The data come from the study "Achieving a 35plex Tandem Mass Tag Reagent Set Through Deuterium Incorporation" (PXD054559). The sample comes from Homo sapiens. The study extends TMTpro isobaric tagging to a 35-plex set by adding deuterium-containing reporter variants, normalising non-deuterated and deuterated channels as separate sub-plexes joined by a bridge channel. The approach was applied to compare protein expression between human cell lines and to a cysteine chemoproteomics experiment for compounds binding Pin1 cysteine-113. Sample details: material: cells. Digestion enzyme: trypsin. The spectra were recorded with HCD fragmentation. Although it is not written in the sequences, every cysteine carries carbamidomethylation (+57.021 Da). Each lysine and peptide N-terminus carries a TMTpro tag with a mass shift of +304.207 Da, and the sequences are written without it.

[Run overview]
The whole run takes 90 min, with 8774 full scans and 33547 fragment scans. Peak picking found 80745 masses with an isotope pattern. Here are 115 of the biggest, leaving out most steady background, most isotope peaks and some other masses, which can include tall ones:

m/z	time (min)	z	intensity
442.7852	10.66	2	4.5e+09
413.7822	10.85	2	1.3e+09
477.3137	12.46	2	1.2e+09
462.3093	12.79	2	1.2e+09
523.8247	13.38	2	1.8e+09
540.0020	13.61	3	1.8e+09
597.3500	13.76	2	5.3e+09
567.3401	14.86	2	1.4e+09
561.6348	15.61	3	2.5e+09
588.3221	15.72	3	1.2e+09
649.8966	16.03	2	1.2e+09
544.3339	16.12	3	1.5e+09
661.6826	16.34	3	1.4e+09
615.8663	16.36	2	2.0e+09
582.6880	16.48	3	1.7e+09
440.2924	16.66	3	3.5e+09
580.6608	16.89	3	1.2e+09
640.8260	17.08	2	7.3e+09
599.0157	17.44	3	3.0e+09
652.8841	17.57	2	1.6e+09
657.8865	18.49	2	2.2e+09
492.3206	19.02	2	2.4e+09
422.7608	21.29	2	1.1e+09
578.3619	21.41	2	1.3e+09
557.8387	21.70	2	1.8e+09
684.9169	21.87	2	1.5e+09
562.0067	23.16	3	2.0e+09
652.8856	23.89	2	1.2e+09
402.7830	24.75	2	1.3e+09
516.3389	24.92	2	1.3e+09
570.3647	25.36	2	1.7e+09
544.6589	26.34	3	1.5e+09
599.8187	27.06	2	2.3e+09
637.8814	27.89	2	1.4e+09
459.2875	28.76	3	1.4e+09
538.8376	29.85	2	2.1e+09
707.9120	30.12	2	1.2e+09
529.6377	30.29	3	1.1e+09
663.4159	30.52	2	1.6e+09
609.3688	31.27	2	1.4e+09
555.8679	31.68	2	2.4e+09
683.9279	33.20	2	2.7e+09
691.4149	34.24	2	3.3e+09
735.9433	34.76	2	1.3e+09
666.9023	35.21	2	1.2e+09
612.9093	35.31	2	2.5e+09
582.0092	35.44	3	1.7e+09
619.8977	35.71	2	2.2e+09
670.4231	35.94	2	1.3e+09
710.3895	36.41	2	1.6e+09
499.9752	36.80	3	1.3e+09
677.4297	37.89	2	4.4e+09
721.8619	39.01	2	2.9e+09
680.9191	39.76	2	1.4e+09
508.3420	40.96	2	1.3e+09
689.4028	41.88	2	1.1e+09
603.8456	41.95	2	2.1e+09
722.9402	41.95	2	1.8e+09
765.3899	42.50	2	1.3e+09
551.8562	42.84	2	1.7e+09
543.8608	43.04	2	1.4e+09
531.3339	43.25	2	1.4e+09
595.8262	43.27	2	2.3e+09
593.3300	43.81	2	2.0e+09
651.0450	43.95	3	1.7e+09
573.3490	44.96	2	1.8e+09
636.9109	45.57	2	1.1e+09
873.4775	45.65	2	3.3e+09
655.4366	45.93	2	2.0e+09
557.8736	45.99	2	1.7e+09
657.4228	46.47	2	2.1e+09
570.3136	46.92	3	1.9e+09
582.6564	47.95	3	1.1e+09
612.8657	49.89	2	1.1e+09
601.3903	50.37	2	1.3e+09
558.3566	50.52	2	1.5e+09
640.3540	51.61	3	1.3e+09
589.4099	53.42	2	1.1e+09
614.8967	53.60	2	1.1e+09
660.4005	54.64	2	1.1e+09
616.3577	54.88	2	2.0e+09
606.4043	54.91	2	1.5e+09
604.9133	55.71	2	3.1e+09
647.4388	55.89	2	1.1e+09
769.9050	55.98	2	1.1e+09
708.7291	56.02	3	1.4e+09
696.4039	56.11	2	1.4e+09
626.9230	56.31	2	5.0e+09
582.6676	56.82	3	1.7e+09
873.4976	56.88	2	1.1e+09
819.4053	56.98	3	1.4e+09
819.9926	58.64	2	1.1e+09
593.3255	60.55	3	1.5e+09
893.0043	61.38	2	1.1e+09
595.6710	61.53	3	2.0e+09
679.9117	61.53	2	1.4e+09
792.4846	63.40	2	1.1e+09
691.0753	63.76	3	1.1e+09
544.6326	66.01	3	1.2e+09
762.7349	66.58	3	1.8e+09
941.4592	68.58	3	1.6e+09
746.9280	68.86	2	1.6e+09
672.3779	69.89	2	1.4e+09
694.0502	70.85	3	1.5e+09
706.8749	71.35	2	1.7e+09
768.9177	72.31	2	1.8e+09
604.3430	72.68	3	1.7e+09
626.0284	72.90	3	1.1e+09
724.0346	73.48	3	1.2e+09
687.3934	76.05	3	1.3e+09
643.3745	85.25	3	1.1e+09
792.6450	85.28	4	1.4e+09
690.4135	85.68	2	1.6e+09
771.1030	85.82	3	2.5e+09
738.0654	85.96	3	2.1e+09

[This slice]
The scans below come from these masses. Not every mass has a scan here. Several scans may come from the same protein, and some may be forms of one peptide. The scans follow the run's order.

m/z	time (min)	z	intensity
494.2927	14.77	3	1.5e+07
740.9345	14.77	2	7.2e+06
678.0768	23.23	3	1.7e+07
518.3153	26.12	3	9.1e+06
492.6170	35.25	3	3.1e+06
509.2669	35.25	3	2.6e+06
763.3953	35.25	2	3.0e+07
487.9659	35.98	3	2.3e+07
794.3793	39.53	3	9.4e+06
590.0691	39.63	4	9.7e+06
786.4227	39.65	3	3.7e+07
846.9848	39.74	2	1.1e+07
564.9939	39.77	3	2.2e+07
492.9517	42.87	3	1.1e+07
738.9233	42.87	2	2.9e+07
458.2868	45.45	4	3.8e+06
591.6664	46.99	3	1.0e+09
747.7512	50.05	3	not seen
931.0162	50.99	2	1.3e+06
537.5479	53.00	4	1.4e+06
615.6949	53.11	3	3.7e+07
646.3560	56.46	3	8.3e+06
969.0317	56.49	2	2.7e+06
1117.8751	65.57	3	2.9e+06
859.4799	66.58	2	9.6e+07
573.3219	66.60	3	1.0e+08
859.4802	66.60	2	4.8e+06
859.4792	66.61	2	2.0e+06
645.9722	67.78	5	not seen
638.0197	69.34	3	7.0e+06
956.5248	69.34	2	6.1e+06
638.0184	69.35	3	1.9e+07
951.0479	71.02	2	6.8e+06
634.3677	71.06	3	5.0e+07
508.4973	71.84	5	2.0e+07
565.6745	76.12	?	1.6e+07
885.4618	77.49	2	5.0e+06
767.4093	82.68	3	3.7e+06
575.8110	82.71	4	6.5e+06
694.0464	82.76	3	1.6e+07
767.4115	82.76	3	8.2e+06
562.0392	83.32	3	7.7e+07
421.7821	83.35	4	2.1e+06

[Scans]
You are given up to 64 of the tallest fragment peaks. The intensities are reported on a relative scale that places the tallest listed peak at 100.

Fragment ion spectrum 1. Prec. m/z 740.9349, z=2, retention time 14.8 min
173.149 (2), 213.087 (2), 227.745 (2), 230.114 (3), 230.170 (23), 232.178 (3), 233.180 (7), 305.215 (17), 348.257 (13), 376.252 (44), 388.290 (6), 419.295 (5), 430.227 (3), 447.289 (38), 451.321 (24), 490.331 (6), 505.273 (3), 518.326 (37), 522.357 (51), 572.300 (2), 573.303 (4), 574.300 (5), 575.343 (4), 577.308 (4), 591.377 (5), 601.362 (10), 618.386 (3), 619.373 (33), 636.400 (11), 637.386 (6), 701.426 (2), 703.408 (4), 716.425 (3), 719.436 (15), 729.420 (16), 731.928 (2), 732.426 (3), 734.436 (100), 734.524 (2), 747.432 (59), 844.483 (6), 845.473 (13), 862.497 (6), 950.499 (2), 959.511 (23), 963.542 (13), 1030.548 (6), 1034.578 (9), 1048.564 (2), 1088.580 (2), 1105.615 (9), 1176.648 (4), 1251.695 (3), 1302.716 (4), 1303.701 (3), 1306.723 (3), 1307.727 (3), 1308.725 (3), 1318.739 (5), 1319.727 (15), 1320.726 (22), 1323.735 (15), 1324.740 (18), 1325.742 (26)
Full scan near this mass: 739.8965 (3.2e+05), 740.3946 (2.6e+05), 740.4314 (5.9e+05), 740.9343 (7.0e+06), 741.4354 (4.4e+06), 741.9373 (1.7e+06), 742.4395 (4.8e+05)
Possible sequences: {"AAATQPDAK": "near certain"}
Protein: Staphylococcal nuclease domain-containing protein 1 (SND1, Q7KZF4)
Peak labels: 451.321 y1 | 522.357 y2 | 637.386 y3 | 734.436 y4 | 862.497 y5 | 963.542 y6 | 1034.578 y7 | 1105.615 y8 | 376.252 b1 | 447.289 b2 | 518.326 b3 | 619.373 b4 | 747.432 b5 | 844.483 b6 | 959.511 b7 | 1030.548 b8 | 716.425 y4-H2O | 845.473 y5-NH3 | 601.362 b4-H2O | 729.420 b5-H2O | 348.257 a1 | 419.295 a2 | 490.331 a3 | 591.377 a4 | 719.436 a5 | 731.928 prec-H2O++ | 732.426 prec-NH3++ | 213.087 internal-PD | 230.114 internal-TQ | 305.215 intact tag

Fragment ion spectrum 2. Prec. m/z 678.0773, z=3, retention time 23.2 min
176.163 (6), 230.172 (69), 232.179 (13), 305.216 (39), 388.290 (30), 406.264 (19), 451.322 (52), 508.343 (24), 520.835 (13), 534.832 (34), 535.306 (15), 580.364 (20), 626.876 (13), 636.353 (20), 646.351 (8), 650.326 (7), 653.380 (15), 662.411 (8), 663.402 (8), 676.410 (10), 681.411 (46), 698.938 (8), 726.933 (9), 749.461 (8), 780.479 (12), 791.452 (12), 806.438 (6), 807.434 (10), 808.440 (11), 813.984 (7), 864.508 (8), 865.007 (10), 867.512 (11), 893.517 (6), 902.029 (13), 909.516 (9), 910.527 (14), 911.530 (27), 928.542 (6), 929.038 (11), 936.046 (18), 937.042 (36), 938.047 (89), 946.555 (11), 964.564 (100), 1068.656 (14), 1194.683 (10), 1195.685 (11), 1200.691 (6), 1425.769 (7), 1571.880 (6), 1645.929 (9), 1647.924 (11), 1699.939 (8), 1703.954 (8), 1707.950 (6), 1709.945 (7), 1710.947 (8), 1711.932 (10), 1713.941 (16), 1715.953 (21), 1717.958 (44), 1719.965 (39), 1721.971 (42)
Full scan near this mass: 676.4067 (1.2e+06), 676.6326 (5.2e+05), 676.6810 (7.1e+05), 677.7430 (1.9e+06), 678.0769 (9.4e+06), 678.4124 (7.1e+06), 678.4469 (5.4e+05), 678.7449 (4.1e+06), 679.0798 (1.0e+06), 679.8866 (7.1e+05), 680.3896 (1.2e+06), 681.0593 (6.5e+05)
Possible sequences: {"TETKPSVTEK": "near certain"}
Protein: Microtubule-associated protein 1B (MAP1B, P46821)
Peak labels: 451.322 y1 | 580.364 y2 | 681.411 y3 | 780.479 y4 | 867.512 y5 | 964.564 y6 | 698.938 y7++ | 749.461 y8++ | 813.984 y9++ | 406.264 b1 | 535.306 b2 | 636.353 b3 | 1068.656 b4 | 534.832 b4++ | 626.876 b6++ | 676.410 b7++ | 726.933 b8++ | 791.452 b9++ | 663.402 y3-H2O | 946.555 y6-H2O | 305.216 intact tag

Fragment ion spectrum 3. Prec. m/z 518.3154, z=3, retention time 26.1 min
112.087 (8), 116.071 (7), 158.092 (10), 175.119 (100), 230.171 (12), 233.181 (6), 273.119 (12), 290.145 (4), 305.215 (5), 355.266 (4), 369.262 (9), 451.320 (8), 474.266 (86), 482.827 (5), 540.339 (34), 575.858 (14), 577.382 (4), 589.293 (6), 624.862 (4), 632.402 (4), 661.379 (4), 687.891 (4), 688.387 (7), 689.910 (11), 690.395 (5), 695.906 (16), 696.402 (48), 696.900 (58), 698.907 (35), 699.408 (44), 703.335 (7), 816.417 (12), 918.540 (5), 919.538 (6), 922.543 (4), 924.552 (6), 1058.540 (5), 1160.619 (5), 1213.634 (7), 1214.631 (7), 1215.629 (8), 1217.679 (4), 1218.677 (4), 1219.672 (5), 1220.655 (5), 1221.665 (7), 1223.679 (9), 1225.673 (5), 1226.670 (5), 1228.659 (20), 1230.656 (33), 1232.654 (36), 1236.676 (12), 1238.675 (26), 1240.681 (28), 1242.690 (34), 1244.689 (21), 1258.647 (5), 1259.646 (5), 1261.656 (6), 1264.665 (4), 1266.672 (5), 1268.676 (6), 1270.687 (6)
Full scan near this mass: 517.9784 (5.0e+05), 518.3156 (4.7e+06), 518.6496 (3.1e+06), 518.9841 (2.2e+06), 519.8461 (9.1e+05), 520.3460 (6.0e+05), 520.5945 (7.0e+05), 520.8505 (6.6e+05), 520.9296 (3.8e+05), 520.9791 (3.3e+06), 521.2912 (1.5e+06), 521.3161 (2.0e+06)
Possible sequences: {"KLNDALDR": "near certain"}
Protein: Microtubule-actin cross-linking factor 1, isoforms 1/2/3/4/5 (MACF1, Q9UPN3) (or a close relative)
Peak labels: 175.119 y1 | 290.145 y2 | 474.266 y4 | 589.293 y5 | 703.335 y6 | 816.417 y7 | 369.262 b1++ | 482.827 b3++ | 540.339 b4++ | 575.858 b5++ | 632.402 b6++ | 689.910 b7++ | 158.092 y1-NH3 | 273.119 y2-NH3 | 112.087 immonium R-NH3 | 305.215 intact tag

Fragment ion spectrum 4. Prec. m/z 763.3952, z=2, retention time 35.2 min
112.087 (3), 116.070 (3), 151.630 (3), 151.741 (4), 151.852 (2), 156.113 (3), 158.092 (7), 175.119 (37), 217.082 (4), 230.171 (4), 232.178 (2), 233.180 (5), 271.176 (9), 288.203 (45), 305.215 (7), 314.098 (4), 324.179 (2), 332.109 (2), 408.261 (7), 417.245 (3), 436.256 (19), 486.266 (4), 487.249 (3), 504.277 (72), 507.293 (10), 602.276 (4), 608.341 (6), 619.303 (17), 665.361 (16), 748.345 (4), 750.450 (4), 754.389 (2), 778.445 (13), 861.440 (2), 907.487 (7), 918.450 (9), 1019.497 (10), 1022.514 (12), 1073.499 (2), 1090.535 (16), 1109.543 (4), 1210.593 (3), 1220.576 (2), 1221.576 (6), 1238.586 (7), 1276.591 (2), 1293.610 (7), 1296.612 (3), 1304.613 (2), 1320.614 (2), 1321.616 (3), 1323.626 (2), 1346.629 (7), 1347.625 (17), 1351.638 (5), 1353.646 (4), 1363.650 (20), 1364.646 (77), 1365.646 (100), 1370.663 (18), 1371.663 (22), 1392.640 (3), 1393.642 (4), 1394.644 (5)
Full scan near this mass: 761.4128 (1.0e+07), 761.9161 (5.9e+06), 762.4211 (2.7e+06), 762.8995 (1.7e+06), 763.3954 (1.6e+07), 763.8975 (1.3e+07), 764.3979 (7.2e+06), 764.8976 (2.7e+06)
Possible sequences: {"MATGIEDSELR": "near certain"}
Protein: Cullin-4A (CUL4A, Q13619)
Peak labels: 175.119 y1 | 288.203 y2 | 417.245 y3 | 504.277 y4 | 619.303 y5 | 748.345 y6 | 918.450 y8 | 1019.497 y9 | 1090.535 y10 | 436.256 b1 | 507.293 b2 | 608.341 b3 | 665.361 b4 | 778.445 b5 | 907.487 b6 | 1022.514 b7 | 1109.543 b8 | 1238.586 b9 | 158.092 y1-NH3 | 271.176 y2-NH3 | 486.266 y4-H2O | 487.249 y4-NH3 | 602.276 y5-NH3 | 1073.499 y10-NH3 | 1220.576 b9-H2O | 408.261 a1 | 750.450 a5 | 1210.593 a9 | 754.389 prec-H2O++ | 217.082 internal-SE | 314.098 internal-EDS-H2O | 332.109 internal-EDS | 112.087 immonium R-NH3 | 305.215 intact tag

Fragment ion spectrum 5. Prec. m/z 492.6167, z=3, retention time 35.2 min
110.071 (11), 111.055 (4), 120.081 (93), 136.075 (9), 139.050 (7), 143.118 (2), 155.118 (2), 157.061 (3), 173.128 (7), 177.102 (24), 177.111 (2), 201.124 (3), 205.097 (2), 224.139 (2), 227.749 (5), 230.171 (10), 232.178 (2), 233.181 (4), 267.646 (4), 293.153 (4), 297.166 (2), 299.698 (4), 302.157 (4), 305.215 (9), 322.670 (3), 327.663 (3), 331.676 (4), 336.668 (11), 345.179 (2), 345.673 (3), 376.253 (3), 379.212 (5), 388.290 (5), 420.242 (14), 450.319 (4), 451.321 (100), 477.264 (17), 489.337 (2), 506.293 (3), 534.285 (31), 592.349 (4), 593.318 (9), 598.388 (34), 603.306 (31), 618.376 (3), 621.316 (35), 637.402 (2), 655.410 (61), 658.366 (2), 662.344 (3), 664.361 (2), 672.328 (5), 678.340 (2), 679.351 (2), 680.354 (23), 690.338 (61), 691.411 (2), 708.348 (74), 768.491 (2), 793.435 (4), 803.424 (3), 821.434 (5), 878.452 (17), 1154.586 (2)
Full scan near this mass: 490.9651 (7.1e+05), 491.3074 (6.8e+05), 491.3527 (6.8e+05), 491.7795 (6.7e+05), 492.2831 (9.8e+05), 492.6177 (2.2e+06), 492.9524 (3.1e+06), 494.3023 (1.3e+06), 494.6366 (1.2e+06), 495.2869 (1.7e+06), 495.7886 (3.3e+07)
Possible sequences: {"DGGSSLGFK": "near certain"}
Protein: Insulin receptor (INSR, P06213)
Peak labels: 451.321 y1 | 598.388 y2 | 299.698 y2++ | 655.410 y3 | 768.491 y4 | 420.242 b1 | 477.264 b2 | 534.285 b3 | 621.316 b4 | 708.348 b5 | 821.434 b6 | 878.452 b7 | 637.402 y3-H2O | 603.306 b4-H2O | 690.338 b5-H2O | 803.424 b6-H2O | 506.293 a3 | 593.318 a4 | 680.354 a5 | 793.435 a6 | 173.128 internal-SL-CO | 177.102 internal-GF-CO | 201.124 internal-SL | 205.097 internal-GF | 345.179 internal-GSSL | 120.081 immonium F | 305.215 intact tag

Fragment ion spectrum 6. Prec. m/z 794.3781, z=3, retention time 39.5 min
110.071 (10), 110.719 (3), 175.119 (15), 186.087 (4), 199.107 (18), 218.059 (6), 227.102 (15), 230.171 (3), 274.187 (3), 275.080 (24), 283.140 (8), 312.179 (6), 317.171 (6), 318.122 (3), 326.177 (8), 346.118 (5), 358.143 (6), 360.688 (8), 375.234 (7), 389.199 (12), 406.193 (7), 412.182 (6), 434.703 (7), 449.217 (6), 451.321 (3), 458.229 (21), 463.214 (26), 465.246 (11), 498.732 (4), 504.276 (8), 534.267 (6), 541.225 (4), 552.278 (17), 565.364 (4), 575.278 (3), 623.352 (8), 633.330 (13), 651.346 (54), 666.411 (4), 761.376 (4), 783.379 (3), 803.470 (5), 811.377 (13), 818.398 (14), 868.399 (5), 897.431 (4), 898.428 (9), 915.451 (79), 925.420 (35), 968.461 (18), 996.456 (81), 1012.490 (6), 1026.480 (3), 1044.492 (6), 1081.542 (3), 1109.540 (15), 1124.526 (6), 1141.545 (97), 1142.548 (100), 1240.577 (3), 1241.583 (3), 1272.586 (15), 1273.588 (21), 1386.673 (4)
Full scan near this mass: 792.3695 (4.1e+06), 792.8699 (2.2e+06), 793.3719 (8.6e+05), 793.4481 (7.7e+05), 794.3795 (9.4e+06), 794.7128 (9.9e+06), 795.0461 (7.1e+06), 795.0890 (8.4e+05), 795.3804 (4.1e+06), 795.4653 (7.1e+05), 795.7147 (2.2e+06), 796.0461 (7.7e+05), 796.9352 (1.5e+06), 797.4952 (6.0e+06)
Possible sequences: {"CSVCGGAIMPEPGQEETVR": "near certain"}
Protein: Thyroid receptor-interacting protein 6 (TRIP6, Q15654)
Peak labels: 175.119 y1 | 274.187 y2 | 375.234 y3 | 504.276 y4 | 761.376 y6 | 818.398 y7 | 915.451 y8 | 458.229 y8++ | 1044.492 y9 | 1141.545 y10 | 1272.586 y11 | 465.246 b1 | 552.278 b2 | 651.346 b3 | 811.377 b4 | 868.399 b5 | 925.420 b6 | 996.456 b7 | 1109.540 b8 | 1240.577 b9 | 898.428 y8-NH3 | 1026.480 y9-H2O | 1124.526 y10-NH3 | 534.267 b2-H2O | 623.352 a3 | 783.379 a4 | 968.461 a7 | 1081.542 a8 | 186.087 internal-GQ | 199.107 internal-PE-CO | 218.059 internal-CG | 227.102 internal-PE | 275.080 internal-CGG | 283.140 internal-PGQ | 346.118 internal-CGGA | 358.143 internal-MPE | 412.182 internal-EPGQ | 541.225 internal-PGQEE | 1142.548 y10 isotope | 1241.583 b9 isotope | 1273.588 y11 isotope

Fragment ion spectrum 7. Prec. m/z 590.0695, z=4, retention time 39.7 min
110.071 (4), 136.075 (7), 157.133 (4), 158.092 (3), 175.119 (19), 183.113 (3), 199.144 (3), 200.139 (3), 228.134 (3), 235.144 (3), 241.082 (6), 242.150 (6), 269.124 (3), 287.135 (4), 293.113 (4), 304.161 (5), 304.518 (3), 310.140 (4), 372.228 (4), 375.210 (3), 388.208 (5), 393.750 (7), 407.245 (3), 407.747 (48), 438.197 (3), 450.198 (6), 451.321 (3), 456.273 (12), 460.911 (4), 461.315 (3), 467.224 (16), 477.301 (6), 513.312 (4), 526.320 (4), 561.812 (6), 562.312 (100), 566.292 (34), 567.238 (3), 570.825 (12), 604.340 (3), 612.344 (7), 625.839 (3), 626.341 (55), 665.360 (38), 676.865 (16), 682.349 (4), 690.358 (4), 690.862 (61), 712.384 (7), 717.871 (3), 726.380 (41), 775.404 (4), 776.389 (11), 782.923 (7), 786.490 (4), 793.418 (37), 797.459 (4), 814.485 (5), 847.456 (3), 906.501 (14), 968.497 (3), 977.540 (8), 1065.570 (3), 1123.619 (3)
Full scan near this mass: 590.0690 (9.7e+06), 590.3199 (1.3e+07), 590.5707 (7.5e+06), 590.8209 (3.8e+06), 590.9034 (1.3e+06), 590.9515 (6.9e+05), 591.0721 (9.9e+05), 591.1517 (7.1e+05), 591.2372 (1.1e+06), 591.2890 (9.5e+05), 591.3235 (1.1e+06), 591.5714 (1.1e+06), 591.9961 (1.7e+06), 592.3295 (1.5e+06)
Possible sequences: {"RPGQAPPDQEALQVVYER": "near certain"}
Protein: ADP-ribosylation factor-binding protein GGA2 (GGA2, Q9UJY4)
Peak labels: 175.119 y1 | 304.161 y2 | 467.224 y3 | 566.292 y4 | 665.360 y5 | 793.418 y6 | 906.501 y7 | 977.540 y8 | 461.315 b1 | 372.228 b4++ | 814.485 b5 | 407.747 b5++ | 456.273 b6++ | 1123.619 b8 | 562.312 b8++ | 626.341 b9++ | 690.862 b10++ | 726.380 b11++ | 782.923 b12++ | 158.092 y1-NH3 | 287.135 y2-NH3 | 450.198 y3-NH3 | 775.404 y6-H2O | 776.389 y6-NH3 | 388.208 y6-H2O++ | 797.459 b5-NH3 | 682.349 b10-NH3++ | 717.871 b11-NH3++ | 786.490 a5 | 199.144 internal-VV | 200.139 internal-QV-CO | 228.134 internal-QV | 242.150 internal-LQ | 293.113 internal-YE | 310.140 internal-PPD | 438.197 internal-PPDQ | 567.238 internal-PPDQE | 136.075 immonium Y

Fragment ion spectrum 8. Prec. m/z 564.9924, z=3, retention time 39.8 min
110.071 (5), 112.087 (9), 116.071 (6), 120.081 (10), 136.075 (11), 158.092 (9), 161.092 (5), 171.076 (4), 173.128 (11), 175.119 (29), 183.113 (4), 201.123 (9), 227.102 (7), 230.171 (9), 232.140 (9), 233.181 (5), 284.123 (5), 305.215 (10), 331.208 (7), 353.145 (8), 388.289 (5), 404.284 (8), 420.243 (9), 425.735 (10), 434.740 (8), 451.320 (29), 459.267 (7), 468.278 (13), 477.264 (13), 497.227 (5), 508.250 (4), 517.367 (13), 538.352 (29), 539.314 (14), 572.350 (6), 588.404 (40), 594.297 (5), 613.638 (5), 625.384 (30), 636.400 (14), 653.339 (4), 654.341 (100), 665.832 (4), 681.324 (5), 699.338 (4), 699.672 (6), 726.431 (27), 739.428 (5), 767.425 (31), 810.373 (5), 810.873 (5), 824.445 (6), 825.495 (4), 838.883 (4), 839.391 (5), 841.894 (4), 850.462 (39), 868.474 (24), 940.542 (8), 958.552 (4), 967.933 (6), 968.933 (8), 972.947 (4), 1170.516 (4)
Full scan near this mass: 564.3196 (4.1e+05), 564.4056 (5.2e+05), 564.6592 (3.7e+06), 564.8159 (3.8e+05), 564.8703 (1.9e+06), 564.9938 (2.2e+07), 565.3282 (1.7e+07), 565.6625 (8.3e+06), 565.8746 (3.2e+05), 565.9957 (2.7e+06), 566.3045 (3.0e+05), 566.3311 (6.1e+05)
Possible sequences: {"YADITVTSSK": "near certain"}
Protein: Microtubule-actin cross-linking factor 1, isoforms 1/2/3/4/5 (MACF1, Q9UPN3)
Peak labels: 451.320 y1 | 538.352 y2 | 625.384 y3 | 726.431 y4 | 825.495 y5 | 468.278 b1 | 539.314 b2 | 654.341 b3 | 767.425 b4 | 868.474 b5 | 850.462 b5-H2O | 739.428 a4 | 173.128 internal-TV-CO | 183.113 internal-TV-H2O | 201.123 internal-TV | 136.075 immonium Y | 305.215 intact tag

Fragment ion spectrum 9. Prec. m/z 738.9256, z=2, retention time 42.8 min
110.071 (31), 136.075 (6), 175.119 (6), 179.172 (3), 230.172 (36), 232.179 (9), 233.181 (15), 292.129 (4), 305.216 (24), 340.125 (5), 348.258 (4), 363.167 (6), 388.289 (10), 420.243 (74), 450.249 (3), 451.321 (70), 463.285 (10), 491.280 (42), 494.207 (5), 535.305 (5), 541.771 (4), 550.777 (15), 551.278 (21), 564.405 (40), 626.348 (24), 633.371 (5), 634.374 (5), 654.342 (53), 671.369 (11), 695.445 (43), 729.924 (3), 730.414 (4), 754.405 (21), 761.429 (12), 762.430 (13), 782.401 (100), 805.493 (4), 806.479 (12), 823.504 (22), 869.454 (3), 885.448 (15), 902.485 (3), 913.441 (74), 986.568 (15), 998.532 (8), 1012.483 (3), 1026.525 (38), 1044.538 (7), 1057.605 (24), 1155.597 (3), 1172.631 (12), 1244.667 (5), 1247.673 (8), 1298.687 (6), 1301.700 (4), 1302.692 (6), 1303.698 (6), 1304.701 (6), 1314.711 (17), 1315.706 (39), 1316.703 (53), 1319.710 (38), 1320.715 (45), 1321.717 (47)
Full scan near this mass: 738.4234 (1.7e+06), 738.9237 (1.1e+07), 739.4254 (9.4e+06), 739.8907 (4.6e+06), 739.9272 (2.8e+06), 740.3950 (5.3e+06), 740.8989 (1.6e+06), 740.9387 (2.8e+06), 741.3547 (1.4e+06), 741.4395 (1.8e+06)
Possible sequences: {"DAYQMLK": "near certain"}
Protein: ADP-ribosylation factor-binding protein GGA2 (GGA2, Q9UJY4)
Peak labels: 451.321 y1 | 564.405 y2 | 695.445 y3 | 823.504 y4 | 986.568 y5 | 1057.605 y6 | 420.243 b1 | 491.280 b2 | 654.342 b3 | 782.401 b4 | 913.441 b5 | 1026.525 b6 | 805.493 y4-H2O | 806.479 y4-NH3 | 463.285 a2 | 626.348 a3 | 754.405 a4 | 885.448 a5 | 998.532 a6 | 729.924 prec-H2O++ | 730.414 prec-NH3++ | 292.129 internal-YQ | 363.167 internal-AYQ | 494.207 internal-AYQM | 136.075 immonium Y | 305.216 intact tag

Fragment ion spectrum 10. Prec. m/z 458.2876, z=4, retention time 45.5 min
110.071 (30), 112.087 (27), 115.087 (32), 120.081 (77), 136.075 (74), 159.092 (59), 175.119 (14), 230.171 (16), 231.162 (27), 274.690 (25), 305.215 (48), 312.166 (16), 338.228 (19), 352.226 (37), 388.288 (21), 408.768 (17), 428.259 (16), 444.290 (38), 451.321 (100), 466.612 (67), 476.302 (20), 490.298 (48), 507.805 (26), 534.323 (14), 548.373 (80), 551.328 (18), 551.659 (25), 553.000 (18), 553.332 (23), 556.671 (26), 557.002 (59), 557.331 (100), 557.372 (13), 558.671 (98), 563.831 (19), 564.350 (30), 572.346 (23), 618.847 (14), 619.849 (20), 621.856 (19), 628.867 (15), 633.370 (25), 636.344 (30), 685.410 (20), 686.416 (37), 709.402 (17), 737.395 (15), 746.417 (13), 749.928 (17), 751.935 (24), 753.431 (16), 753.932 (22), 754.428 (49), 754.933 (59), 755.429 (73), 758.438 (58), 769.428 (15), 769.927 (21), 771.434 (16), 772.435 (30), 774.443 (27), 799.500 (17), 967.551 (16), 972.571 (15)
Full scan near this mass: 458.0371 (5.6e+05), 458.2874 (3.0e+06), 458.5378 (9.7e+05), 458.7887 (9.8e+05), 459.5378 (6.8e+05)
Possible sequences: {"RLELYFRPK": "near certain"}
Protein: General transcription factor 3C polypeptide 5 (GTF3C5, Q9Y5Q8)
Peak labels: 451.321 y1 | 548.373 y2 | 274.690 y2++ | 507.805 y5++ | 564.350 y6++ | 628.867 y7++ | 685.410 y8++ | 231.162 b1++ | 352.226 b3++ | 408.768 b4++ | 490.298 b5++ | 563.831 b6++ | 428.259 b7+++ | 557.372 b2-NH3 | 686.416 b3-NH3 | 799.500 b4-NH3 | 633.370 b7-NH3++ | 112.087 immonium R-NH3 | 120.081 immonium F | 136.075 immonium Y | 305.215 intact tag

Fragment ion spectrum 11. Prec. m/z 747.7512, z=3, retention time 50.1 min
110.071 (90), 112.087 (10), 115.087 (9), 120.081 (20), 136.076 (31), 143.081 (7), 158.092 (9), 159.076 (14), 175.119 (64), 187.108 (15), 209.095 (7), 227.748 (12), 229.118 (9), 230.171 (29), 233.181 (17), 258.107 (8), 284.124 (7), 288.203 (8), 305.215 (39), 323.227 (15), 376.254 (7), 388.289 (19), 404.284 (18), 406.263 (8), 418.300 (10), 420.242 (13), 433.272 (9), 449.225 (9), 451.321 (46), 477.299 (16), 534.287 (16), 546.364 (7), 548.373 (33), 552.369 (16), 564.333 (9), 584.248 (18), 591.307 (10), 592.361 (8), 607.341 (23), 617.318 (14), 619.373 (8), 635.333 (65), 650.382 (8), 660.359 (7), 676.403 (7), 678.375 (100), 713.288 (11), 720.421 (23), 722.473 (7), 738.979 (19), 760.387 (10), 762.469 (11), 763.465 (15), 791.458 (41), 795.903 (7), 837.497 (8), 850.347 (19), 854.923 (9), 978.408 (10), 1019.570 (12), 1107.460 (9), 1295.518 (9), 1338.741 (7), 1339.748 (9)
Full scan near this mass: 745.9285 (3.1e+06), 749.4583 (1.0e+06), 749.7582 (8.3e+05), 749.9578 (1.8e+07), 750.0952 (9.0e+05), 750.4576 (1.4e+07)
Possible sequences: {"VSTIGYLNDHDAVTK": "near certain"}
Protein: Transcription factor SOX-5 (SOX5, P35711)
Peak labels: 451.321 y1 | 552.369 y2 | 722.473 y4 | 837.497 y5 | 404.284 b1 | 592.361 b3 | 762.469 b5 | 760.387 b11++ | 795.903 b12++ | 110.071 immonium H | 136.076 immonium Y | 305.215 intact tag

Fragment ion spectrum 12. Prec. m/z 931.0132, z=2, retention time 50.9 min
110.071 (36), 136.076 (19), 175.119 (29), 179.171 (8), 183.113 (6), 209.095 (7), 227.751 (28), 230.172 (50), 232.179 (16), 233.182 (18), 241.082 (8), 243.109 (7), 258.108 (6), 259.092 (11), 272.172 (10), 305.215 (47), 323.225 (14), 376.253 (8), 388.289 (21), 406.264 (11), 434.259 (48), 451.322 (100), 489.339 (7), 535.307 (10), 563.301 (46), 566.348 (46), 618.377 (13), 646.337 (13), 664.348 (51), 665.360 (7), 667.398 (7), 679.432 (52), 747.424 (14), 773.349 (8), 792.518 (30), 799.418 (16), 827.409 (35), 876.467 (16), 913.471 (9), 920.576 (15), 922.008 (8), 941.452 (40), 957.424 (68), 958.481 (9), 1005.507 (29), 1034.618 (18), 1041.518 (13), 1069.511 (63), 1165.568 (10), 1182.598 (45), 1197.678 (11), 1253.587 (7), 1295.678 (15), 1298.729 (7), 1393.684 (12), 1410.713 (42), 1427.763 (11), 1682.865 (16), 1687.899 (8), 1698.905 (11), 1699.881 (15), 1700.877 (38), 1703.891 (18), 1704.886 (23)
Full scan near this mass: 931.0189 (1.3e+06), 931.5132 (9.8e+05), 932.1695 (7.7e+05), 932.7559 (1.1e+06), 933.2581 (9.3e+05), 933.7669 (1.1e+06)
Possible sequences: {"EETYNQLLDK": "near certain"}
Protein: Microtubule-actin cross-linking factor 1, isoforms 1/2/3/4/5 (MACF1, Q9UPN3)
Peak labels: 451.322 y1 | 566.348 y2 | 679.432 y3 | 792.518 y4 | 920.576 y5 | 1034.618 y6 | 1197.678 y7 | 1298.729 y8 | 1427.763 y9 | 434.259 b1 | 563.301 b2 | 664.348 b3 | 827.409 b4 | 941.452 b5 | 1069.511 b6 | 1182.598 b7 | 1295.678 b8 | 1410.713 b9 | 646.337 b3-H2O | 1165.568 b7-NH3 | 1393.684 b9-NH3 | 406.264 a1 | 535.307 a2 | 799.418 a4 | 1041.518 a6 | 922.008 prec-H2O++ | 243.109 internal-NQ | 136.076 immonium Y | 305.215 intact tag
Probable co-eluting peptide: ALEEEEMEQVGQAEHLEEEHDPSPEEQDR/4 at m/z 931.67, with 175.119 y1 | 489.339 b2 | 618.377 b3 | 747.424 b4 | 773.349 y6 | 876.467 b5 | 957.424 y8 | 1005.507 b6

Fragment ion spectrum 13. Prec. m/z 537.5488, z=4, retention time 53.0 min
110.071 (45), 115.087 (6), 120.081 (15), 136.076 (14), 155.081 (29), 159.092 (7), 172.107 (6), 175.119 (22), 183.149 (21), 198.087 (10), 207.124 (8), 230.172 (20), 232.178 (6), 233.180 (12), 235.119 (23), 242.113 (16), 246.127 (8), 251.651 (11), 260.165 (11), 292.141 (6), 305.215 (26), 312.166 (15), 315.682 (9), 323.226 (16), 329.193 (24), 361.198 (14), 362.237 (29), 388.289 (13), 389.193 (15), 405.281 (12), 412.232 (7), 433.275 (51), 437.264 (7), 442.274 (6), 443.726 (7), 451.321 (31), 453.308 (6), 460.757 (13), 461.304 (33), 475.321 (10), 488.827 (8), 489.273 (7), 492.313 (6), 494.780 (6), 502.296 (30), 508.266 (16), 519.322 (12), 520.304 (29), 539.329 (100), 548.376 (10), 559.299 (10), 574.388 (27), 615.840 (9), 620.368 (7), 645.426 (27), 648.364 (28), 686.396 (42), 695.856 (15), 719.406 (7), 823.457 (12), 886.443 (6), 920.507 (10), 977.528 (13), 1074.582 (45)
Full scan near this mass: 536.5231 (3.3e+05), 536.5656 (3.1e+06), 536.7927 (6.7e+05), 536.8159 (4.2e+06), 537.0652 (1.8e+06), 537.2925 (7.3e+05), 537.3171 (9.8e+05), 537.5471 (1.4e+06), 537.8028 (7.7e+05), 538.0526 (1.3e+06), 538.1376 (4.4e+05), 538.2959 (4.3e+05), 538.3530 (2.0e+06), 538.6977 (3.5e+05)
Possible sequences: {"GASQASGPLPGPHFPLPGR": "near certain"}
Protein: Thyroid receptor-interacting protein 6 (TRIP6, Q15654)
Peak labels: 175.119 y1 | 329.193 y3 | 442.274 y4 | 539.329 y5 | 686.396 y6 | 823.457 y7 | 412.232 y7++ | 920.507 y8 | 460.757 y8++ | 977.528 y9 | 489.273 y9++ | 1074.582 y10 | 362.237 b1 | 433.275 b2 | 520.304 b3 | 648.364 b4 | 719.406 b5 | 312.166 y3-NH3 | 502.296 b3-H2O | 405.281 a2 | 492.313 a3 | 620.368 a4 | 155.081 internal-GP | 207.124 internal-PH-CO | 235.119 internal-PH | 242.113 internal-SGP | 292.141 internal-GPH | 389.193 internal-PGPH | 110.071 immonium H | 120.081 immonium F | 305.215 intact tag

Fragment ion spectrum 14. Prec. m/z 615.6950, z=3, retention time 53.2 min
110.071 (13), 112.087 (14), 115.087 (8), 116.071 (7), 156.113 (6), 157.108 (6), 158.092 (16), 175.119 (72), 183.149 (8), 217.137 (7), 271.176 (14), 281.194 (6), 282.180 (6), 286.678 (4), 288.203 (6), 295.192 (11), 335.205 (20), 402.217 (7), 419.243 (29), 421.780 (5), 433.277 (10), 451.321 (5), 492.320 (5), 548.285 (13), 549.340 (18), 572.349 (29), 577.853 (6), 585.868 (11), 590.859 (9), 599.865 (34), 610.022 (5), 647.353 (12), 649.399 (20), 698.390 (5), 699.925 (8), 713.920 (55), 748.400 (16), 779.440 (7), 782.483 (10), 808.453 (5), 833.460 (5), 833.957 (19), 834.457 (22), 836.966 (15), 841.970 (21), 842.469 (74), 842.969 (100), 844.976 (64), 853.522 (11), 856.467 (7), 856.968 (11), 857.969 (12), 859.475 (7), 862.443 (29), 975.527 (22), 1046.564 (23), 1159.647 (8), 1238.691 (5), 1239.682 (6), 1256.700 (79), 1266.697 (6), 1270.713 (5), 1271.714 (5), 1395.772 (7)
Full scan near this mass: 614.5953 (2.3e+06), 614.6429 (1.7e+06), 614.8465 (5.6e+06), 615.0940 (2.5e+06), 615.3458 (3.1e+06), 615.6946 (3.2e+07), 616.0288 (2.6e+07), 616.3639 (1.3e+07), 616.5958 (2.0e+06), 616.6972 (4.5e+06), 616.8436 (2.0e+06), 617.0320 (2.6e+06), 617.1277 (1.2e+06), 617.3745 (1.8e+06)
Possible sequences: {"QRPLALNTVEMLR": "near certain"}
Protein: DNA topoisomerase 3-beta-1 (TOP3B, O95985)
Peak labels: 175.119 y1 | 288.203 y2 | 419.243 y3 | 548.285 y4 | 647.353 y5 | 748.400 y6 | 862.443 y7 | 975.527 y8 | 1046.564 y9 | 1159.647 y10 | 1256.700 y11 | 433.277 b1 | 295.192 b2++ | 492.320 b6++ | 549.340 b7++ | 599.865 b8++ | 649.399 b9++ | 713.920 b10++ | 779.440 b11++ | 157.108 y1-H2O | 158.092 y1-NH3 | 271.176 y2-NH3 | 402.217 y3-NH3 | 1238.691 y11-H2O | 1239.682 y11-NH3 | 1395.772 y12-NH3 | 698.390 y12-NH3++ | 572.349 b2-NH3 | 286.678 b2-NH3++ | 335.205 b3-NH3++ | 782.483 b4-NH3 | 853.522 b5-NH3 | 590.859 b8-H2O++ | 610.022 prec-NH3+++ | 282.180 internal-PLA | 112.087 immonium R-NH3

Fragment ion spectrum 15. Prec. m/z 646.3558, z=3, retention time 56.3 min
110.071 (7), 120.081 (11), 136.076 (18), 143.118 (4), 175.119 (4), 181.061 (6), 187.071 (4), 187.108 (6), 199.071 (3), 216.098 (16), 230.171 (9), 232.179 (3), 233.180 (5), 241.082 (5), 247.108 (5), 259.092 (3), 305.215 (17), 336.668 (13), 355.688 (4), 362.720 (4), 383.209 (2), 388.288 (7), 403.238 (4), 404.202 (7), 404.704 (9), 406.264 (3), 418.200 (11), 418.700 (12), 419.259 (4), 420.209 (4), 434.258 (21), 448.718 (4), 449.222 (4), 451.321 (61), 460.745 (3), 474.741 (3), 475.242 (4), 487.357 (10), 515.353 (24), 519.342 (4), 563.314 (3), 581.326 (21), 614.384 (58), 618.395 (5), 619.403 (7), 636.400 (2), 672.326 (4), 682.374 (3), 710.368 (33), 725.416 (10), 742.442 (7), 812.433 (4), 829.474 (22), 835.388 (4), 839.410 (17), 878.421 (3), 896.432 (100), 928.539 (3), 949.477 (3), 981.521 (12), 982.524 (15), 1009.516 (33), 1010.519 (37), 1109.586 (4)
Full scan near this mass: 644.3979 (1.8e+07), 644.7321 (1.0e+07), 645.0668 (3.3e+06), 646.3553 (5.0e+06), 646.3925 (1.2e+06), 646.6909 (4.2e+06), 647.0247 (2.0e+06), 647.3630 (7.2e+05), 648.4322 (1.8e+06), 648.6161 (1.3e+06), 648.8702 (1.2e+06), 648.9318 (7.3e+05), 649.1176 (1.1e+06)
Possible sequences: {"EFEEGLVSQYK": "near certain"}
Protein: Nucleolar complex protein 3 homolog (NOC3L, Q8WTT2)
Peak labels: 451.321 y1 | 614.384 y2 | 742.442 y3 | 829.474 y4 | 928.539 y5 | 434.258 b1 | 581.326 b2 | 710.368 b3 | 839.410 b4 | 896.432 b5 | 1009.516 b6 | 725.416 y3-NH3 | 563.314 b2-H2O | 878.421 b5-H2O | 406.264 a1 | 682.374 a3 | 981.521 a6 | 187.071 internal-EG | 187.108 internal-VS | 216.098 internal-SQ | 241.082 internal-EE-H2O | 259.092 internal-EE | 120.081 immonium F | 136.076 immonium Y | 305.215 intact tag | 982.524 a6 isotope | 1010.519 b6 isotope

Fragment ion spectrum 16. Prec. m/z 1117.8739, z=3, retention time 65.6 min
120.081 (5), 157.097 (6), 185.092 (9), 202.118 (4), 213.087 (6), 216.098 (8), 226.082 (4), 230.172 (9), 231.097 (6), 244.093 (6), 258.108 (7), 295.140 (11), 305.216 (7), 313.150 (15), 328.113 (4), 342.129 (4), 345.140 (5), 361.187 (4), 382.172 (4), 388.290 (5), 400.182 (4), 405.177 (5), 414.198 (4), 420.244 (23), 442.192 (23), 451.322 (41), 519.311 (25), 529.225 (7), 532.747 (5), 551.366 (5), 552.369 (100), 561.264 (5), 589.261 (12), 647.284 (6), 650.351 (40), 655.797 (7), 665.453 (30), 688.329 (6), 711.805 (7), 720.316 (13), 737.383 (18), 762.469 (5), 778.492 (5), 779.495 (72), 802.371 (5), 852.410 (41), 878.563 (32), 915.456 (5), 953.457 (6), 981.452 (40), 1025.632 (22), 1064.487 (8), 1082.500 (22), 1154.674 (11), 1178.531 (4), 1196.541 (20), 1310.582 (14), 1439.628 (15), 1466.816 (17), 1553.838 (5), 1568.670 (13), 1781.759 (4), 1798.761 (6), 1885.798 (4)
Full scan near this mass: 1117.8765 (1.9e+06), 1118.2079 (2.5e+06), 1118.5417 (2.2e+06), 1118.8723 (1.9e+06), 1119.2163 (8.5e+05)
Possible sequences: {"DVMSDETNNEETESPSQEFVNITK": "near certain"}
Protein: Microtubule-associated protein 1B (MAP1B, P46821)
Peak labels: 451.322 y1 | 552.369 y2 | 665.453 y3 | 779.495 y4 | 878.563 y5 | 1025.632 y6 | 1154.674 y7 | 1466.816 y10 | 1553.838 y11 | 420.244 b1 | 519.311 b2 | 650.351 b3 | 737.383 b4 | 852.410 b5 | 981.452 b6 | 1082.500 b7 | 1196.541 b8 | 1310.582 b9 | 1439.628 b10 | 1568.670 b11 | 1798.761 b13 | 1885.798 b14 | 762.469 y4-NH3 | 1064.487 b7-H2O | 1178.531 b8-H2O | 953.457 a6 | 157.097 internal-SP-CO | 185.092 internal-SP | 213.087 internal-ET-H2O | 216.098 internal-TN | 226.082 internal-NE-H2O | 231.097 internal-ET | 244.093 internal-NE | 258.108 internal-QE | 295.140 internal-PSQ-H2O | 313.150 internal-PSQ | 345.140 internal-ETN | 361.187 internal-FVN | 400.182 internal-SPSQ | 405.177 internal-QEF | 442.192 internal-PSQE | 589.261 internal-PSQEF | 688.329 internal-PSQEFV | 120.081 immonium F | 305.216 intact tag

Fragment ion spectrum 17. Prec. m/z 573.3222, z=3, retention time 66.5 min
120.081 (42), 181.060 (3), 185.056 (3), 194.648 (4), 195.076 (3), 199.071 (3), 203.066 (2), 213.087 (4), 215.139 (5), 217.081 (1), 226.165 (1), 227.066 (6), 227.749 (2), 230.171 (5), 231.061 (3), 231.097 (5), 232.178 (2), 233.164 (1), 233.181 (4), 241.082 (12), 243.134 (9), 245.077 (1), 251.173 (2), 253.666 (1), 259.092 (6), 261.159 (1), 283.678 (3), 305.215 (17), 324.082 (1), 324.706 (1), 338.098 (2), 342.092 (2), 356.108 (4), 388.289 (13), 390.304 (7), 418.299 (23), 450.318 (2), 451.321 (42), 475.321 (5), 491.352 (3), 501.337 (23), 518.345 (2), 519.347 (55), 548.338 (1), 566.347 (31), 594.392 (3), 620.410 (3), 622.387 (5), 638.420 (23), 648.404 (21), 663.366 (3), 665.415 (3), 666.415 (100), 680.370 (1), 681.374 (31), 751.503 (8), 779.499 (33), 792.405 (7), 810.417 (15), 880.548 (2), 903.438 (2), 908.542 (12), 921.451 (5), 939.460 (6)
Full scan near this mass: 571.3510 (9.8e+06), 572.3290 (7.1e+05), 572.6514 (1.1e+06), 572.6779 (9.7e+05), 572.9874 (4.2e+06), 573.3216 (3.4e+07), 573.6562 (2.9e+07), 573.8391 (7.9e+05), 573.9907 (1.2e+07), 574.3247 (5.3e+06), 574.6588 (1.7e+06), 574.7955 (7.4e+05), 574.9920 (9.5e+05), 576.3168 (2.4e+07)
Possible sequences: {"LTFLEEDDK": "near certain"}
Protein: Dipeptidyl peptidase 3 (DPP3, Q9NY33)
Peak labels: 451.321 y1 | 226.165 y1++ | 566.347 y2 | 283.678 y2++ | 681.374 y3 | 810.417 y4 | 939.460 y5 | 418.299 b1 | 519.347 b2 | 666.415 b3 | 779.499 b4 | 908.542 b5 | 548.338 y2-H2O | 663.366 y3-H2O | 792.405 y4-H2O | 921.451 y5-H2O | 501.337 b2-H2O | 648.404 b3-H2O | 390.304 a1 | 491.352 a2 | 638.420 a3 | 751.503 a4 | 880.548 a5 | 203.066 internal-DD-CO | 215.139 internal-LE-CO | 217.081 internal-ED-CO | 227.066 internal-ED-H2O | 231.061 internal-DD | 231.097 internal-EE-CO | 233.164 internal-FL-CO | 241.082 internal-EE-H2O | 243.134 internal-LE | 245.077 internal-ED | 259.092 internal-EE | 261.159 internal-FL | 120.081 immonium F | 305.215 intact tag

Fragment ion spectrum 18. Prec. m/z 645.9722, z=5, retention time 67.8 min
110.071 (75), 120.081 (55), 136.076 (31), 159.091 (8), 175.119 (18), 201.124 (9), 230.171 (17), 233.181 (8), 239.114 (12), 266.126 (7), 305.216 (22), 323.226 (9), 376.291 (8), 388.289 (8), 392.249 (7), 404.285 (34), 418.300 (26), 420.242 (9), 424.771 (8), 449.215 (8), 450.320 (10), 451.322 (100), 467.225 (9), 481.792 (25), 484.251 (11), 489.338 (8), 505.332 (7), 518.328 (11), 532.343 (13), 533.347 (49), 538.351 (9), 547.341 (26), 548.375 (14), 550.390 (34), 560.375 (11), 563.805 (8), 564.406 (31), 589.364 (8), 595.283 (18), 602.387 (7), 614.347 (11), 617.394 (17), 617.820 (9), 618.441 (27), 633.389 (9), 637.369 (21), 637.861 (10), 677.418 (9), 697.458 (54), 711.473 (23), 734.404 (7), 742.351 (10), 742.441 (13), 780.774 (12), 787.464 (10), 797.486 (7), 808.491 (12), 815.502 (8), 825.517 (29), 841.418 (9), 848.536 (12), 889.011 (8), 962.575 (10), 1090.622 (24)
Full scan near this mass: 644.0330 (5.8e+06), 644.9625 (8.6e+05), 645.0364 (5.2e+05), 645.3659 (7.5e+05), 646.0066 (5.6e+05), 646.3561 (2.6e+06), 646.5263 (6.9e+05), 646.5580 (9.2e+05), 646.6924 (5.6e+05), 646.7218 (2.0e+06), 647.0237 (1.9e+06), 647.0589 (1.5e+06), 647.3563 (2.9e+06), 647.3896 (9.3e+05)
Possible sequences: no peptide assigned
Several fragments fit a peptide of similar m/z: LAAGPTFQHFLK/3 at m/z 646.72, with 451.322 y1 | 489.338 b2 | 560.375 b3 | 564.406 y2 | 617.394 b4 | 711.473 y3 | 848.536 y4 | 1090.622 b8

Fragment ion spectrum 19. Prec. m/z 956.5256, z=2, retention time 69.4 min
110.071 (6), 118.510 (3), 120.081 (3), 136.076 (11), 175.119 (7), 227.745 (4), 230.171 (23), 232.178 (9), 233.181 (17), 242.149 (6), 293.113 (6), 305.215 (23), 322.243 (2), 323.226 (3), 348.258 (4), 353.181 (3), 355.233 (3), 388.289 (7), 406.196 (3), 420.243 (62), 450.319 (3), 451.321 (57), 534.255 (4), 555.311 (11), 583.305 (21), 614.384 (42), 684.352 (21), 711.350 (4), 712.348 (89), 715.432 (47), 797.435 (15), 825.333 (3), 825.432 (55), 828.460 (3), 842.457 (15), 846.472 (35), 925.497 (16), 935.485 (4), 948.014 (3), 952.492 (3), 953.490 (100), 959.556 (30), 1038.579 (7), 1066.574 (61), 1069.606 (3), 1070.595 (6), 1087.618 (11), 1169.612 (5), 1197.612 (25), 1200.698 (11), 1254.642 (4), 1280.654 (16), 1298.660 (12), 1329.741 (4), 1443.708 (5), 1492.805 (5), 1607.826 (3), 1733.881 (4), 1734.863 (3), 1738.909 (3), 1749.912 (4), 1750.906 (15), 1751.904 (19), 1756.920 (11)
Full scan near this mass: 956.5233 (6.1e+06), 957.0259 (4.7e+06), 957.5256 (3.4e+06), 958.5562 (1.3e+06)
Possible sequences: {"DYELQLMTYK": "near certain"}
Protein: Microtubule-actin cross-linking factor 1, isoforms 1/2/3/4/5 (MACF1, Q9UPN3)
Peak labels: 451.321 y1 | 614.384 y2 | 715.432 y3 | 846.472 y4 | 959.556 y5 | 1087.618 y6 | 1200.698 y7 | 1329.741 y8 | 1492.805 y9 | 420.243 b1 | 583.305 b2 | 712.348 b3 | 825.432 b4 | 953.490 b5 | 1066.574 b6 | 1197.612 b7 | 1298.660 b8 | 828.460 y4-H2O | 1069.606 y6-H2O | 1070.595 y6-NH3 | 935.485 b5-H2O | 1280.654 b8-H2O | 1443.708 b9-H2O | 555.311 a2 | 684.352 a3 | 797.435 a4 | 925.497 a5 | 1038.579 a6 | 948.014 prec-NH3++ | 242.149 internal-LQ | 293.113 internal-YE | 355.233 internal-LQL | 406.196 internal-YEL | 534.255 internal-YELQ | 136.076 immonium Y | 305.215 intact tag

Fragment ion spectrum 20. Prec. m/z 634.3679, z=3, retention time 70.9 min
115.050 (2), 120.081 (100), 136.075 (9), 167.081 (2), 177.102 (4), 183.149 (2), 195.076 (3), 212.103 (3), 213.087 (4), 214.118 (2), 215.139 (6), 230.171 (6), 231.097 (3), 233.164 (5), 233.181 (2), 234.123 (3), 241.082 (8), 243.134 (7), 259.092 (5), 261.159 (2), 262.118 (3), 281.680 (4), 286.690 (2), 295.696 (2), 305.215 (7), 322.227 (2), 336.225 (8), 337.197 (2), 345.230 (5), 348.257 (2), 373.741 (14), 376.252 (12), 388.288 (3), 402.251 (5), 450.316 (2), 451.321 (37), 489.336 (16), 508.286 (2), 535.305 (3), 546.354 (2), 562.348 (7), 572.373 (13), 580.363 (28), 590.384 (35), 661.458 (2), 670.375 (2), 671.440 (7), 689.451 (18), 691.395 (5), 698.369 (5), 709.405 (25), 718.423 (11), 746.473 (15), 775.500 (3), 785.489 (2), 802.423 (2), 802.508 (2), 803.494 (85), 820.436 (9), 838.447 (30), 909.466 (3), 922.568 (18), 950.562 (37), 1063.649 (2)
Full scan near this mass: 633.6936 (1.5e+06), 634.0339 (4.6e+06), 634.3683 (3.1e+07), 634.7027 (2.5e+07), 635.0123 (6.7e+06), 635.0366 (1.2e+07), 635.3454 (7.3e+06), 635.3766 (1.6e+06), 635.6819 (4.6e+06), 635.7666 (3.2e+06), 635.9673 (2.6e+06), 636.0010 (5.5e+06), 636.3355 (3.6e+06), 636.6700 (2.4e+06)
Possible sequences: {"ALTVGGFIEEEK": "near certain"}
Protein: RNA-binding protein 27 (RBM27, Q9P2N5)
Peak labels: 451.321 y1 | 580.363 y2 | 709.405 y3 | 838.447 y4 | 376.252 b1 | 489.336 b2 | 590.384 b3 | 689.451 b4 | 746.473 b5 | 803.494 b6 | 950.562 b7 | 1063.649 b8 | 562.348 y2-H2O | 281.680 y2-H2O++ | 691.395 y3-H2O | 820.436 y4-H2O | 698.369 y10-NH3++ | 572.373 b3-H2O | 671.440 b4-H2O | 785.489 b6-H2O | 348.257 a1 | 661.458 a4 | 775.500 a6 | 922.568 a7 | 115.050 internal-GG | 214.118 internal-VGG | 215.139 internal-LT | 231.097 internal-EE-CO | 233.164 internal-FI-CO | 241.082 internal-EE-H2O | 243.134 internal-IE | 259.092 internal-EE | 261.159 internal-FI | 262.118 internal-GGF | 120.081 immonium F | 305.215 intact tag

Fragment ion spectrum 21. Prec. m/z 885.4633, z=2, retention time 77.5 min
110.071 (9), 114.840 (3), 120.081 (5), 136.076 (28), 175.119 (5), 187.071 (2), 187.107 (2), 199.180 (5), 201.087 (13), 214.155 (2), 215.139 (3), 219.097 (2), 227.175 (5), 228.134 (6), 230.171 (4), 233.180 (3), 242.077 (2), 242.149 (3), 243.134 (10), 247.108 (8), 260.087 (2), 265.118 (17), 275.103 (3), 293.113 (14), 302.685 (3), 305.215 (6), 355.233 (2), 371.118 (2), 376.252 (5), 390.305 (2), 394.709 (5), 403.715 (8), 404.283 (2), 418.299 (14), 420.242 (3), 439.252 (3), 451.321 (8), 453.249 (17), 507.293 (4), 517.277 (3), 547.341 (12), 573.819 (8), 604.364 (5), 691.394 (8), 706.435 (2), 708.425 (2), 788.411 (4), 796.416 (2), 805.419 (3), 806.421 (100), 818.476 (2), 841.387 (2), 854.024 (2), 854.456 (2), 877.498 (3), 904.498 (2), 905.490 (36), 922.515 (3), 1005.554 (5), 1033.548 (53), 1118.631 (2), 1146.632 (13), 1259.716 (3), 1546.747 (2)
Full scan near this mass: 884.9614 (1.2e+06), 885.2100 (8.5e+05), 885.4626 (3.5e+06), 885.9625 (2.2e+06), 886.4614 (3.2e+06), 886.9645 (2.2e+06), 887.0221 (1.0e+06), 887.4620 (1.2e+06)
Possible sequences: {"LEGSDVQLLEYEA": "near certain"}
Protein: Dipeptidyl peptidase 3 (DPP3, Q9NY33)
Peak labels: 219.097 y2 | 418.299 b1 | 547.341 b2 | 604.364 b3 | 691.394 b4 | 806.421 b5 | 905.490 b6 | 1033.548 b7 | 1146.632 b8 | 1259.716 b9 | 201.087 y2-H2O | 788.411 b5-H2O | 390.305 a1 | 877.498 a6 | 1005.554 a7 | 1118.631 a8 | 187.071 internal-EG | 199.180 internal-LL-CO | 214.155 internal-QL-CO | 215.139 internal-LE-CO | 227.175 internal-LL | 228.134 internal-VQ | 242.077 internal-GSD-H2O | 242.149 internal-QL | 243.134 internal-LE | 260.087 internal-GSD | 265.118 internal-EY-CO | 275.103 internal-EY-H2O | 293.113 internal-EY | 355.233 internal-QLL | 136.076 immonium Y | 305.215 intact tag

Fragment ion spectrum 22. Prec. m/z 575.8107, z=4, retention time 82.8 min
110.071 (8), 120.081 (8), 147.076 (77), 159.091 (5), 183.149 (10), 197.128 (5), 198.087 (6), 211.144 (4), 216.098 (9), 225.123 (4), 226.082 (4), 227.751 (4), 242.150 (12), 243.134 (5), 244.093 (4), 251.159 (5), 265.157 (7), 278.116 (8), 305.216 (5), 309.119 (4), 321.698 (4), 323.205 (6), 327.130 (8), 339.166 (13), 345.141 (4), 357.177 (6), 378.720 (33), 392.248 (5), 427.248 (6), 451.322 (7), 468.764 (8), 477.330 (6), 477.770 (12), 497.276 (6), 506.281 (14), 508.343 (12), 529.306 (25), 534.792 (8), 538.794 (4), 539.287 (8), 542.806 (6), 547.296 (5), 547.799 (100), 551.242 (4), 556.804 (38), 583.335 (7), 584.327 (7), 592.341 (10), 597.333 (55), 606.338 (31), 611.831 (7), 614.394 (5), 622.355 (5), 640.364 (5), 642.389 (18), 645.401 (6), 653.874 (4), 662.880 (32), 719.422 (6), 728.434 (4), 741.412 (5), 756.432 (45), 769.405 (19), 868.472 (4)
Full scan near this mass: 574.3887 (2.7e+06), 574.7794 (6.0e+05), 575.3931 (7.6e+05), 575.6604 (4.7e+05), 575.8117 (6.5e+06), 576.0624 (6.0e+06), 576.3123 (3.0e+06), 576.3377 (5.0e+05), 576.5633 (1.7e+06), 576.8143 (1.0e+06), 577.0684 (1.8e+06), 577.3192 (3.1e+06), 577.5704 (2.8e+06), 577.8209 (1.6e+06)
Possible sequences: {"SHINPTGTVLLQLENTMQ": "near certain"}
Protein: Alpha-galactosidase A (GLA, P06280)
Peak labels: 147.076 y1 | 278.116 y2 | 392.248 b1 | 529.306 b2 | 265.157 b2++ | 642.389 b3 | 321.698 b3++ | 756.432 b4 | 378.720 b4++ | 427.248 b5++ | 477.770 b6++ | 506.281 b7++ | 556.804 b8++ | 606.338 b9++ | 662.880 b10++ | 719.422 b11++ | 468.764 b6-H2O++ | 497.276 b7-H2O++ | 547.799 b8-H2O++ | 597.333 b9-H2O++ | 653.874 b10-H2O++ | 614.394 a3 | 728.434 a4 | 198.087 internal-NT-H2O | 216.098 internal-NT | 225.123 internal-LE-H2O | 226.082 internal-EN-H2O | 242.150 internal-LQ | 243.134 internal-LE | 244.093 internal-EN | 327.130 internal-ENT-H2O | 339.166 internal-LEN-H2O | 345.141 internal-ENT | 357.177 internal-LEN | 110.071 immonium H | 305.216 intact tag

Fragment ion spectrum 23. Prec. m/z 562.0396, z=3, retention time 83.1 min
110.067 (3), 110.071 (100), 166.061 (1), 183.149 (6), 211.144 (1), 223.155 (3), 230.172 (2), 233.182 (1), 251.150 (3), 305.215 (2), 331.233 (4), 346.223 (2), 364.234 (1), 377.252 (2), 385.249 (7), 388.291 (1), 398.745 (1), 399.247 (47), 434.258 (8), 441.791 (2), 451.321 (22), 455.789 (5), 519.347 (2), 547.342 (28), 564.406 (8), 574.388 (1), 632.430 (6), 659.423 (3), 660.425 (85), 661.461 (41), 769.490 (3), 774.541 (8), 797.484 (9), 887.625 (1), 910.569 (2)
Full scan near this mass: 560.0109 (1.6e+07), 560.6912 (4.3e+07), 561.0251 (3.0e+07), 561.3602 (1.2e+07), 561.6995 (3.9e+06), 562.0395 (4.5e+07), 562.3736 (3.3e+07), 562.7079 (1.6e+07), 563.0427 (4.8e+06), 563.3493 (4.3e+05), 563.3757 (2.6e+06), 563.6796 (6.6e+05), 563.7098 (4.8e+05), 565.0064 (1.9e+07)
Possible sequences: {"ELIHLLPIK": "near certain"}
Protein: Nucleolar complex protein 3 homolog (NOC3L, Q8WTT2)
Peak labels: 451.321 y1 | 564.406 y2 | 661.461 y3 | 331.233 y3++ | 774.541 y4 | 887.625 y5 | 434.258 b1 | 547.342 b2 | 660.425 b3 | 797.484 b4 | 399.247 b4++ | 910.569 b5 | 455.789 b5++ | 519.347 a2 | 632.430 a3 | 769.490 a4 | 183.149 internal-LP-CO | 211.144 internal-LP | 223.155 internal-IH-CO | 251.150 internal-IH | 364.234 internal-LIH | 110.071 immonium H | 305.215 intact tag

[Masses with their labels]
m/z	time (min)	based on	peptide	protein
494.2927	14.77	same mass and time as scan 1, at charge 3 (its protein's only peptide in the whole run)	AAATQPDAK	SND1 (rests on one peptide)
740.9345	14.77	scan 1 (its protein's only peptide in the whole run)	AAATQPDAK	SND1 (rests on one peptide)
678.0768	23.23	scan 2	TETKPSVTEK	MAP1B
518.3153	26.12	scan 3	KLNDALDR	MACF1 (or a close relative)
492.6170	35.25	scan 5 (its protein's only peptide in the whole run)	DGGSSLGFK	INSR (rests on one peptide)
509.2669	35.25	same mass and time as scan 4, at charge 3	MATGIEDSELR	CUL4A
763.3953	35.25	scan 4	MATGIEDSELR	CUL4A
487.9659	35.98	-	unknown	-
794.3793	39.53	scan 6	CSVCGGAIMPEPGQEETVR	TRIP6
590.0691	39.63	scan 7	RPGQAPPDQEALQVVYER	GGA2
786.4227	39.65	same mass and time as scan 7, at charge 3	RPGQAPPDQEALQVVYER	GGA2
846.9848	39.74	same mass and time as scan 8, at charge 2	YADITVTSSK	MACF1
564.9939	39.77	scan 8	YADITVTSSK	MACF1
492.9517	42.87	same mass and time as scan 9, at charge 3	DAYQMLK	GGA2
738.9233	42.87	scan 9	DAYQMLK	GGA2
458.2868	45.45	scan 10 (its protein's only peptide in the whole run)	RLELYFRPK	GTF3C5 (rests on one peptide)
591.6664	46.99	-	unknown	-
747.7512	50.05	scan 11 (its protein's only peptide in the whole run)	VSTIGYLNDHDAVTK	SOX5 (rests on one peptide)
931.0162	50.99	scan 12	EETYNQLLDK	MACF1
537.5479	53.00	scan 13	GASQASGPLPGPHFPLPGR	TRIP6
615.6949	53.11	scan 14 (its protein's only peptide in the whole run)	QRPLALNTVEMLR	TOP3B (rests on one peptide)
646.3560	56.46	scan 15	EFEEGLVSQYK	NOC3L
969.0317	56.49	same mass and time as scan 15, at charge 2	EFEEGLVSQYK	NOC3L
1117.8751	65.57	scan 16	DVMSDETNNEETESPSQEFVNITK	MAP1B
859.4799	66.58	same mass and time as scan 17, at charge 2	LTFLEEDDK	DPP3
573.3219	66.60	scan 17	LTFLEEDDK	DPP3
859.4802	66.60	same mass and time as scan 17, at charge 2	LTFLEEDDK	DPP3
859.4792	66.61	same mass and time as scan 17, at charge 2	LTFLEEDDK	DPP3
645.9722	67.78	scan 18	unknown	-
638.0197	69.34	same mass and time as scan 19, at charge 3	DYELQLMTYK	MACF1
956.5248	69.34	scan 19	DYELQLMTYK	MACF1
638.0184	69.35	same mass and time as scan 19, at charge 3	DYELQLMTYK	MACF1
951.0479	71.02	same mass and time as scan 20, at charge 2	ALTVGGFIEEEK	RBM27
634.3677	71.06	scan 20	ALTVGGFIEEEK	RBM27
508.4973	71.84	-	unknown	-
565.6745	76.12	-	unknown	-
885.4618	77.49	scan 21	LEGSDVQLLEYEA	DPP3
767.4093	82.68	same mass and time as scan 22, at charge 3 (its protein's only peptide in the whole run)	SHINPTGTVLLQLENTMQ	GLA (rests on one peptide)
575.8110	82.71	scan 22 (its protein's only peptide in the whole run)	SHINPTGTVLLQLENTMQ	GLA (rests on one peptide)
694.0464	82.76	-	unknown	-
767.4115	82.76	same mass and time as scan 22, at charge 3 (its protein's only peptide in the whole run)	SHINPTGTVLLQLENTMQ	GLA (rests on one peptide)
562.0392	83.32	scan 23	ELIHLLPIK	NOC3L
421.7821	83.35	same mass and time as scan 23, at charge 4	ELIHLLPIK	NOC3L

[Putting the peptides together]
- Scans 2 and 16: 2 peptides of Microtubule-associated protein 1B (MAP1B, P46821). These scans cover residues 596-605 and 1141-1164 of its 2468 residues.
- Scans 3, 8, 12 and 19: 4 peptides of Microtubule-actin cross-linking factor 1, isoforms 1/2/3/4/5 (MACF1, Q9UPN3). These scans cover residues 1349-1358, 5543-5552, 6386-6395 and 7009-7016 of its 7388 residues. 1 of the peptides could also come from a close relative.
- Scans 6 and 13: 2 peptides of Thyroid receptor-interacting protein 6 (TRIP6, Q15654). These scans cover residues 187-205 and 399-417 of its 476 residues.
- Scans 7 and 9: 2 peptides of ADP-ribosylation factor-binding protein GGA2 (GGA2, Q9UJY4). These scans cover residues 150-156 and 254-271 of its 613 residues.
- Scans 15 and 23: 2 peptides of Nucleolar complex protein 3 homolog (NOC3L, Q8WTT2). These scans cover residues 148-156 and 296-306 of its 800 residues.
- Scans 17 and 21: 2 peptides of Dipeptidyl peptidase 3 (DPP3, Q9NY33). These scans cover residues 424-432 and 679-691 of its 737 residues.